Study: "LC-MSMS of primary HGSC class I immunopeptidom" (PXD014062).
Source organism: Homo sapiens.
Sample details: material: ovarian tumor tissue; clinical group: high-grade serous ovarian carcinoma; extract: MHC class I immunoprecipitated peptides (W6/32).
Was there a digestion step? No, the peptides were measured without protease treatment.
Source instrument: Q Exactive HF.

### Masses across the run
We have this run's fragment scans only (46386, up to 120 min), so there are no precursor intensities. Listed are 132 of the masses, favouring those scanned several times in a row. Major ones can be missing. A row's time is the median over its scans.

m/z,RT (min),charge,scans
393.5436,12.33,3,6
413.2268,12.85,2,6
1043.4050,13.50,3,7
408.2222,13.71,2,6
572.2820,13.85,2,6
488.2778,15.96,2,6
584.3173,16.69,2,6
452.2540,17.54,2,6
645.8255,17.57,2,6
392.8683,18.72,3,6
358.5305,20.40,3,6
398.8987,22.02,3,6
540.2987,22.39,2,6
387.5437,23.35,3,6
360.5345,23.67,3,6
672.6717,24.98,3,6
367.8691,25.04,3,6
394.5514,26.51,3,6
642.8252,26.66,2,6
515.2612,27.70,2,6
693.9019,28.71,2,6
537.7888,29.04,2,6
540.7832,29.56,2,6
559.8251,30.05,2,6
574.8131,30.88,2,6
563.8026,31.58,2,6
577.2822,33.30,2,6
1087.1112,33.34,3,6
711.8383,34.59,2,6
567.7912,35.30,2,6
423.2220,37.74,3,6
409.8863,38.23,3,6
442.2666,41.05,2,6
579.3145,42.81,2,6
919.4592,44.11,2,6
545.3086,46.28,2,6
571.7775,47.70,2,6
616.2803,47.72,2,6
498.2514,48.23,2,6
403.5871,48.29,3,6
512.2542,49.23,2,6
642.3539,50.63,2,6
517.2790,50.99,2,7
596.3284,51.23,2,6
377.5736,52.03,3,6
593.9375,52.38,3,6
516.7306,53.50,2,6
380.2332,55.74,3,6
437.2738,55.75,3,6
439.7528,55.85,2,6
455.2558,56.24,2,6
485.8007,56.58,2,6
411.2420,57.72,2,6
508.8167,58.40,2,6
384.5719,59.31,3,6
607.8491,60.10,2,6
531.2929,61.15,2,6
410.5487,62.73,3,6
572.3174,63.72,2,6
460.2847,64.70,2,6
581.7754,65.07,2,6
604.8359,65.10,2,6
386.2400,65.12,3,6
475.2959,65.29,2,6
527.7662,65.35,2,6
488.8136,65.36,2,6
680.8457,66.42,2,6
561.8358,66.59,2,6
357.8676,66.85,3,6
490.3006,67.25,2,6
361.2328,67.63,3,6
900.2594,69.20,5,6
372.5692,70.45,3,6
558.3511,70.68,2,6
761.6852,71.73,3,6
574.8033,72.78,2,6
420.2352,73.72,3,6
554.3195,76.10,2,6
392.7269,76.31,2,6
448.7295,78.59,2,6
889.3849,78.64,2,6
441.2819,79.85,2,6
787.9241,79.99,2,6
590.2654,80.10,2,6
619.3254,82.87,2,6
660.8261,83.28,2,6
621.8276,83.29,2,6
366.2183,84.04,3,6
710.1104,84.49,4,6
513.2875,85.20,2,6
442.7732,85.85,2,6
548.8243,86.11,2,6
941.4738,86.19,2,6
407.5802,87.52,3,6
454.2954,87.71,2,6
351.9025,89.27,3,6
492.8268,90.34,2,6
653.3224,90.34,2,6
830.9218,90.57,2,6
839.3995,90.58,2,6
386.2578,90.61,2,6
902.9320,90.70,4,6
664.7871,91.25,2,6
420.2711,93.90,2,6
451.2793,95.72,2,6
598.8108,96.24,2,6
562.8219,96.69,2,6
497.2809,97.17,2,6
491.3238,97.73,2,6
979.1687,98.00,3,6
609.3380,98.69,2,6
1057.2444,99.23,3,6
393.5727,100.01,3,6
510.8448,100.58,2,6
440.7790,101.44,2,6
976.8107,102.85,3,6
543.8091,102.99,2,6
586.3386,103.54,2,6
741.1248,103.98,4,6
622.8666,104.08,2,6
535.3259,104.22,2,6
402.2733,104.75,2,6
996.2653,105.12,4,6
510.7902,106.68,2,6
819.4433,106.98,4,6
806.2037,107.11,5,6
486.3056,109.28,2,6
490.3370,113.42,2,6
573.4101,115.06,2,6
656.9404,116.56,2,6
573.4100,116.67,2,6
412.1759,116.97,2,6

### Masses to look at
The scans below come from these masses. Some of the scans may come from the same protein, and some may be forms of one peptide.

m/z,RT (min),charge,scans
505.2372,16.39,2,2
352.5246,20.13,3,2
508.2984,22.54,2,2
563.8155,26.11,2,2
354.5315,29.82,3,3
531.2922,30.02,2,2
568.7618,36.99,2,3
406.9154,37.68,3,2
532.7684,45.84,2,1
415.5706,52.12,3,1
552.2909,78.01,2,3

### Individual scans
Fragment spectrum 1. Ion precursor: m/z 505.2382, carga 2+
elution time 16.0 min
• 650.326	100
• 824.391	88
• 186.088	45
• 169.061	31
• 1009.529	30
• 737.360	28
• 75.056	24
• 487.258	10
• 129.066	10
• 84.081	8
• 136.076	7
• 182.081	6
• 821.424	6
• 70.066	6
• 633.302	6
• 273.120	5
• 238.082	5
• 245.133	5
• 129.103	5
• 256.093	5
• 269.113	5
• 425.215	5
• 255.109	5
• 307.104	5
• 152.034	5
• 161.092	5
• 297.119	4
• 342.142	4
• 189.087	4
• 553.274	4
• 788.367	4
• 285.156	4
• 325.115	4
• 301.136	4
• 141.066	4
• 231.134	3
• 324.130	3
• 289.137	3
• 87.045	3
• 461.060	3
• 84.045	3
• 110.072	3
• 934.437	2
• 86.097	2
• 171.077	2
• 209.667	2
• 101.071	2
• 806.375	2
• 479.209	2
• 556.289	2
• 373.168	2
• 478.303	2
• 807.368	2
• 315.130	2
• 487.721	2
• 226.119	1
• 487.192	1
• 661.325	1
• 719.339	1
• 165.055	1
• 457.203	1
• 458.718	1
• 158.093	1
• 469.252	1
Assignments:
182.08,y(1)
269.11,y(2)
425.22,y(3)
553.27,y(4)
650.33,y(5)
737.36,y(6)
824.39,y(7)
186.09,b(2)
273.12,b(3)
457.20,b(5)
633.30,y(5)-NH3
806.38,y(7)-H2O
807.37,y(7)-NH3
934.44,y(8)-H2O
169.06,b(2)-NH3
255.11,b(3)-H2O
256.09,b(3)-NH3
342.14,b(4)-H2O
158.09,a(2)
226.12,PQ internal
469.25,SPQR internal
70.07,Imm-P
84.05,Imm-Q-NH3
101.07,Imm-Q
136.08,Imm-Y
Putative peptide: GQSSPQRSY
Assignment confidence: 0.99
Protein: Inactive tyrosine-protein kinase PEAK1 (PEAK1, Q9H792)

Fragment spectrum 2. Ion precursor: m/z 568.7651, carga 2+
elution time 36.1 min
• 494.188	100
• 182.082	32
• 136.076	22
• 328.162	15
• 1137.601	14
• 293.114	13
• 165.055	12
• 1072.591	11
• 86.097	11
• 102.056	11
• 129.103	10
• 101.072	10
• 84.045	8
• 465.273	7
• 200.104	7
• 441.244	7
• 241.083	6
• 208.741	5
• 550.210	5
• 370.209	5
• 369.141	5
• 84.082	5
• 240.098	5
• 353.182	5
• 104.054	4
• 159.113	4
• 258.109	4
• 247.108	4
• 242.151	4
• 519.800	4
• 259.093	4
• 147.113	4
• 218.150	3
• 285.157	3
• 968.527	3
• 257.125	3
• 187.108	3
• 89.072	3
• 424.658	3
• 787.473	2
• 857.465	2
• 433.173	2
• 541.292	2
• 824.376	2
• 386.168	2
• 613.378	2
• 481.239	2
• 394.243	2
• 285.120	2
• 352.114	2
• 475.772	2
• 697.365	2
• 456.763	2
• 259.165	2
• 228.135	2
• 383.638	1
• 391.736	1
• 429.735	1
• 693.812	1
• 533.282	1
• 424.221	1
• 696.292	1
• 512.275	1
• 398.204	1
Assignments:
182.08,y(1)
696.29,y(5)
200.10,b(2)
328.16,b(3)
441.24,b(4)
697.37,b(6)
293.11,y(2)-H2O
550.21,y(4)-H2O
424.22,b(4)-NH3
370.21,QQL internal
386.17,QQE internal
84.05,Imm-E-H2O
86.10,Imm-L/I
101.07,Imm-Q
102.06,Imm-E
136.08,Imm-Y
Putative peptide: AQQLQQEEY
Assignment confidence: 0.98
Protein: Ubiquitin carboxyl-terminal hydrolase MINDY-1 (MINDY1, Q8N5J2)

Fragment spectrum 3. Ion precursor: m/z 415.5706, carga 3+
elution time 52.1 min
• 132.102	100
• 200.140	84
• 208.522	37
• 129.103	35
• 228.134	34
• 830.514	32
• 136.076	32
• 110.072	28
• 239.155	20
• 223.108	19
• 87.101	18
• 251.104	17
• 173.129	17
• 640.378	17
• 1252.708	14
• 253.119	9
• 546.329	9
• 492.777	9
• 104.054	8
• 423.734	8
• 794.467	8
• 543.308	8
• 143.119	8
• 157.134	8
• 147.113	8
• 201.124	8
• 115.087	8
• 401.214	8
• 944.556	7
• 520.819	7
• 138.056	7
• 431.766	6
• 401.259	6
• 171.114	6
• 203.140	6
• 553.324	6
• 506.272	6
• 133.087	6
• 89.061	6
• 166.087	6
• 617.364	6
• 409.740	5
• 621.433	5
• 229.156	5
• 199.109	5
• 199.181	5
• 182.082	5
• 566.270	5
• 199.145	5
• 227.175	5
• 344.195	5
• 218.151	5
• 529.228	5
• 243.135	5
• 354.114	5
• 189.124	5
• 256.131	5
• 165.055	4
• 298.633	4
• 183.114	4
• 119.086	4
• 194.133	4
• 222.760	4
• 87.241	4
Assignments: no assignments
Putative peptide: none found

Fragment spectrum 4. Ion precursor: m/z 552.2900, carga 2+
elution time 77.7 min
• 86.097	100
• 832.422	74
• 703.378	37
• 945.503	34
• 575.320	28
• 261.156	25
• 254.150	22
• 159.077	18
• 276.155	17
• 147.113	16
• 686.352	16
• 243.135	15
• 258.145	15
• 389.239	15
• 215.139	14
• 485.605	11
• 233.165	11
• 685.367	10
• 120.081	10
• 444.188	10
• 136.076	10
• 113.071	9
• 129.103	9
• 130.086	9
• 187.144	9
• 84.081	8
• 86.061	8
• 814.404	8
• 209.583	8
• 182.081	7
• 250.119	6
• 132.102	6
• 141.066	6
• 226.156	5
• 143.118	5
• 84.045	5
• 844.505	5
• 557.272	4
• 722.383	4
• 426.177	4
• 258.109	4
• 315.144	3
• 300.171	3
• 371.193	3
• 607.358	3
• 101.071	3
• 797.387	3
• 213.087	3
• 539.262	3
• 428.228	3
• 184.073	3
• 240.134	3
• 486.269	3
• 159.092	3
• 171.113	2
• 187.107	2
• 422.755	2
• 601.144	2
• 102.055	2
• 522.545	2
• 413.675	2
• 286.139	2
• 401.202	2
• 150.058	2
Assignments:
147.11,y(1)
276.16,y(2)
389.24,y(3)
575.32,y(4)
703.38,y(5)
832.42,y(6)
945.50,y(7)
159.08,b(2)
401.20,b(4)
129.10,y(1)-H2O
130.09,y(1)-NH3
258.15,y(2)-H2O
685.37,y(5)-H2O
686.35,y(5)-NH3
814.40,y(6)-H2O
141.07,b(2)-H2O
254.15,b(3)-H2O
187.14,TL-CO internal
215.14,TL internal
243.14,LE internal
258.11,EQ internal
300.17,WI internal
315.14,QW internal
371.19,LEQ internal
426.18,EQW-H2O internal
428.23,QWI internal
444.19,EQW internal
557.27,LEQW internal
84.05,Imm-E-H2O
84.08,Imm-K-NH3
86.10,Imm-L/I
101.07,Imm-Q
102.06,Imm-E
159.09,Imm-W
Putative peptide: GTLEQWIEK
Assignment confidence: 0.99
Protein: Interferon-induced, double-stranded RNA-activated protein kinase (EIF2AK2, P19525)

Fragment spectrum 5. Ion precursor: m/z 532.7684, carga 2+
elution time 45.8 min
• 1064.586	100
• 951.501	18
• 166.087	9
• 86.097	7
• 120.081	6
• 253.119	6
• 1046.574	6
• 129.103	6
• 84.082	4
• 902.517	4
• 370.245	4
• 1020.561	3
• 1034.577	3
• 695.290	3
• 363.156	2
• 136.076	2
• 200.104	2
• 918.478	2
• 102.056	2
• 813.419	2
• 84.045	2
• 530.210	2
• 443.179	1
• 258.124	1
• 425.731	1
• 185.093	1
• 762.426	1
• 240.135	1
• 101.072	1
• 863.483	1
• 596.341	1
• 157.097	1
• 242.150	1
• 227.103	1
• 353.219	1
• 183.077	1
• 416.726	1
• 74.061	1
Assignments:
166.09,y(1)
253.12,y(2)
695.29,y(6)
370.25,b(3)
596.34,b(5)
240.14,b(2)-NH3
353.22,b(3)-NH3
84.05,Imm-E-H2O
84.08,Imm-K-NH3
86.10,Imm-L/I
101.07,Imm-Q
102.06,Imm-E
120.08,Imm-F
Putative peptide: KQLPESESF
Assignment confidence: 0.99
Protein: InaD-like protein (PATJ, Q8NI35)

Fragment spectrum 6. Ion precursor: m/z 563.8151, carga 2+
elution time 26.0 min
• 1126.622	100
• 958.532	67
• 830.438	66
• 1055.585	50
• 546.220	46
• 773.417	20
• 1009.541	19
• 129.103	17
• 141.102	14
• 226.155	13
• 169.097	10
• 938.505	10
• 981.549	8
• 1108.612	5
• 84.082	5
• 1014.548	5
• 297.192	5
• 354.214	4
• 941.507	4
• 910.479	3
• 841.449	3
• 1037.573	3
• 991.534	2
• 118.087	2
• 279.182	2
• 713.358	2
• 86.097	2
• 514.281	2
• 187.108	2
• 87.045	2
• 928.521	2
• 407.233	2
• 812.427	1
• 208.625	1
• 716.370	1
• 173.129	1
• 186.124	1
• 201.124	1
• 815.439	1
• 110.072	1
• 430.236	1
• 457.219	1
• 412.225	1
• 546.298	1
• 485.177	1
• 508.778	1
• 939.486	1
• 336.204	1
Assignments:
118.09,y(1)
773.42,y(7)
830.44,y(8)
958.53,y(9)
1055.59,y(10)
169.10,b(2)
297.19,b(3)
354.21,b(4)
412.23,b(8)++
910.48,b(9)
1009.54,b(10)
812.43,y(8)-H2O
941.51,y(9)-NH3
1037.57,y(10)-H2O
279.18,b(3)-H2O
336.20,b(4)-H2O
991.53,b(10)-H2O
141.10,a(2)
981.55,a(10)
1126.62,prec
186.12,KG internal
187.11,SV internal
226.16,PK internal
84.08,Imm-K-NH3
Putative peptide: APKGPSRESVV
Assignment confidence: 0.99
Protein: Epithelial-stromal interaction protein 1 (EPSTI1, Q96J88)

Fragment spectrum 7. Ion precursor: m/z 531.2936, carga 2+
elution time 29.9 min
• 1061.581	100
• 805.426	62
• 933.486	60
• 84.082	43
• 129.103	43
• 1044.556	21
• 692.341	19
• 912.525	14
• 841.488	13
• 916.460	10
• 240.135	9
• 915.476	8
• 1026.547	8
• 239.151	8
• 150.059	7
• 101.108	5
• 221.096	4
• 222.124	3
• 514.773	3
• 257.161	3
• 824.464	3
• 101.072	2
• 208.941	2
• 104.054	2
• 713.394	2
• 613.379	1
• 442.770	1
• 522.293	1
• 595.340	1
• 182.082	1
Assignments:
150.06,y(1)
221.10,y(2)
692.34,y(6)
805.43,y(7)
933.49,y(8)
257.16,b(2)
613.38,b(5)
841.49,b(7)
912.53,b(8)
915.48,y(8)-H2O
916.46,y(8)-NH3
239.15,b(2)-H2O
240.14,b(2)-NH3
824.46,b(7)-NH3
101.11,a(1)
522.29,prec-H2O++
1061.58,prec
84.08,Imm-K-NH3
101.07,Imm-Q
104.05,Imm-M
Putative peptide: KQISRVEAM
Assignment confidence: 0.99
Protein: Tudor-interacting repair regulator protein (NUDT16L1, Q9BRJ7)

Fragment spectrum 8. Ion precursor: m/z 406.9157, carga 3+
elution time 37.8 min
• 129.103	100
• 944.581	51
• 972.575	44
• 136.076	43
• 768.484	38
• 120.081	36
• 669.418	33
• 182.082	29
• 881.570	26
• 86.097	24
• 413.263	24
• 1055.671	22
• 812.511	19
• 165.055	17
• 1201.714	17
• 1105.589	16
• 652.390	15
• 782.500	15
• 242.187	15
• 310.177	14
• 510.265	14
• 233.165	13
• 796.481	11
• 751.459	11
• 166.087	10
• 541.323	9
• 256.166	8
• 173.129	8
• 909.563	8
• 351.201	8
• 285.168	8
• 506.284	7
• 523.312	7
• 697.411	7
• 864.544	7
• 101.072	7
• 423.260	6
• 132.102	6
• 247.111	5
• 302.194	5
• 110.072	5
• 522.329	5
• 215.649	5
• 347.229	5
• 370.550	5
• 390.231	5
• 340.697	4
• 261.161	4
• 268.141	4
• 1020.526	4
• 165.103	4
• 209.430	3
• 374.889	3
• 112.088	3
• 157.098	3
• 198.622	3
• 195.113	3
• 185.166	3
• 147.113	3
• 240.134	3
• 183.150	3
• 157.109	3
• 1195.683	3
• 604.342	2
Assignments:
182.08,y(1)
310.18,y(2)
423.26,y(3)
522.33,y(4)
285.17,b(2)
413.26,b(3)
541.32,b(4)
697.41,b(6)
796.48,b(7)
909.56,b(8)
268.14,b(2)-NH3
198.62,b(3)-NH3++
523.31,b(4)-H2O
340.70,b(6)-NH3++
390.23,b(7)-NH3++
669.42,a(6)
768.48,a(7)
881.57,a(8)
256.17,GVV internal
86.10,Imm-L/I
101.07,Imm-Q
112.09,Imm-R-NH3
136.08,Imm-Y
Putative peptide: RQKQGVVLKY
Assignment confidence: 0.99
Protein: Interferon-induced, double-stranded RNA-activated protein kinase (EIF2AK2, P19525)

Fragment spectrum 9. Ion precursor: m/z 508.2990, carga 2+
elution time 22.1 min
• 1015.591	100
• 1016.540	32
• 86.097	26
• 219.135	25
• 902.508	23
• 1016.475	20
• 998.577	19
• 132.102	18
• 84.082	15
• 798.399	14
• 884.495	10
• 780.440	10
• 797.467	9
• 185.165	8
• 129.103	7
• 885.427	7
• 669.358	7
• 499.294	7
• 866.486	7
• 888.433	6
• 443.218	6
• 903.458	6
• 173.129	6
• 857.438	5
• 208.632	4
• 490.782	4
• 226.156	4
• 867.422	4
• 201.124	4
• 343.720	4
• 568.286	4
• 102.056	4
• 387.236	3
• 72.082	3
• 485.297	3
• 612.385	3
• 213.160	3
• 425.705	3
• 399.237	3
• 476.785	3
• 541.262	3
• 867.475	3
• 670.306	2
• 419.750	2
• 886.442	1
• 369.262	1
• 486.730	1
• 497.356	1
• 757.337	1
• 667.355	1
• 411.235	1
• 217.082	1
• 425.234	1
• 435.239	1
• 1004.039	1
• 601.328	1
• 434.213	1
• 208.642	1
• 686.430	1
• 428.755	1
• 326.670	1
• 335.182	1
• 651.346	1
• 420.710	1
Assignments:
132.10,y(1)
219.14,y(2)
902.51,y(8)
213.16,b(2)
369.26,b(3)
497.36,b(4)
612.39,b(5)
797.47,b(7)
399.24,b(7)++
884.50,b(8)
201.12,y(2)-H2O
780.44,b(7)-NH3
866.49,b(8)-H2O
867.48,b(8)-NH3
185.17,a(2)
499.29,prec-H2O++
1015.59,prec
72.08,Imm-V
84.08,Imm-K-NH3
86.10,Imm-L/I
Putative peptide: LVRKDGQSL
Assignment confidence: 0.99
Protein: InaD-like protein (PATJ, Q8NI35)

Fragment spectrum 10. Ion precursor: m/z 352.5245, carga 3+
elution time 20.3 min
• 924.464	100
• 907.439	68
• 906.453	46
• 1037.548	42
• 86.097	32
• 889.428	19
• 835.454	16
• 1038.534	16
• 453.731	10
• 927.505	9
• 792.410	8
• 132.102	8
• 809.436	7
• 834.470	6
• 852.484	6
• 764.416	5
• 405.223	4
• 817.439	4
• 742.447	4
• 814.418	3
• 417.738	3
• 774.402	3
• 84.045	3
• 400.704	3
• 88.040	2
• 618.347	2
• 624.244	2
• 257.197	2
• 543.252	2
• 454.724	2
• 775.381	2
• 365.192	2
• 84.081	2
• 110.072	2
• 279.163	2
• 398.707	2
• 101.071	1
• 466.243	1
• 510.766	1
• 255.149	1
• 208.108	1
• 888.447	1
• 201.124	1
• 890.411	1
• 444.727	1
Assignments:
132.10,y(1)
927.51,y(8)
809.44,b(7)
405.22,b(7)++
924.46,b(8)
208.11,b(2)-H2O
365.19,b(3)-NH3
618.35,b(5)-NH3
792.41,b(7)-NH3
906.45,b(8)-H2O
907.44,b(8)-NH3
453.73,b(8)-H2O++
101.07,a(1)
543.25,PRSSD internal
84.05,Imm-Q-NH3
86.10,Imm-L/I
88.04,Imm-D
Putative peptide: QPRPRSSDL
Assignment confidence: 0.90
Protein: Serine/threonine-protein kinase SIK1 (SIK1, P57059)

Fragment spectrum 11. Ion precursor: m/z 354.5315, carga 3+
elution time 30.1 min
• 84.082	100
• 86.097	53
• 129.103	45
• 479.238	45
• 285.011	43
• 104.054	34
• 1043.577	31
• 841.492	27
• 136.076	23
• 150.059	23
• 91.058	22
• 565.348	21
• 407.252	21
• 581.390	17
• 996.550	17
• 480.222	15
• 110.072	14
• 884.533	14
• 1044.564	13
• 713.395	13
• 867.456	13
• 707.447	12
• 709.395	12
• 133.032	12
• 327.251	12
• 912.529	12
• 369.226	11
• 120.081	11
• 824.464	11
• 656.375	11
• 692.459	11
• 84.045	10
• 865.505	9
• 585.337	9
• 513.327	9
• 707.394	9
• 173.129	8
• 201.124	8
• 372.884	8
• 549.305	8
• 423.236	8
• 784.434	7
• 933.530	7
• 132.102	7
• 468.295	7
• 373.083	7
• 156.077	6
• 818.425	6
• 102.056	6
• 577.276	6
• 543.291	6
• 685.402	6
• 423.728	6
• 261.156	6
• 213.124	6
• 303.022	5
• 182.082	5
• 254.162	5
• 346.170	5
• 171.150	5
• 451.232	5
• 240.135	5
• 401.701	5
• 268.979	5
The same neutral mass as scan 7, at another charge and at about the same time. Shared peaks include that scan's b(7), b(8) and y(1).
Assignments:
150.06,y(1)
841.49,b(7)
912.53,b(8)
240.14,b(2)-NH3
824.46,b(7)-NH3
884.53,a(8)
84.05,Imm-E-H2O
84.08,Imm-K-NH3
86.10,Imm-L/I
102.06,Imm-E
104.05,Imm-M
Putative peptide: KQISRVEAM
Assignment confidence: 0.85
Protein: Tudor-interacting repair regulator protein (NUDT16L1, Q9BRJ7)

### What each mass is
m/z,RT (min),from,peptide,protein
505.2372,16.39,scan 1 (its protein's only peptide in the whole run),GQSSPQRSY,PEAK1 (rests on one peptide)
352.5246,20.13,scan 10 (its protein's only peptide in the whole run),QPRPRSSDL,SIK1 (rests on one peptide)
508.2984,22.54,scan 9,LVRKDGQSL,PATJ
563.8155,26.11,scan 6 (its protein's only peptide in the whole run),APKGPSRESVV,EPSTI1 (rests on one peptide)
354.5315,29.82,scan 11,KQISRVEAM,NUDT16L1
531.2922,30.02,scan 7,KQISRVEAM,NUDT16L1
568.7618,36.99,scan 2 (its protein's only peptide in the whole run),AQQLQQEEY,MINDY1 (rests on one peptide)
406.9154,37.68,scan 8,RQKQGVVLKY,EIF2AK2
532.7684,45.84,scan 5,KQLPESESF,PATJ
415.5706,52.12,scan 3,unassigned,-
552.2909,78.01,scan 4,GTLEQWIEK,EIF2AK2

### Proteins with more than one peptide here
- Scans 4 and 8: 2 peptides of Interferon-induced, double-stranded RNA-activated protein kinase (EIF2AK2, P19525). These scans cover residues 18-27 and 372-380 of its 551 residues.
- Scans 5 and 9: 2 peptides of InaD-like protein (PATJ, Q8NI35). These scans cover residues 368-376 and 1365-1373 of its 1801 residues.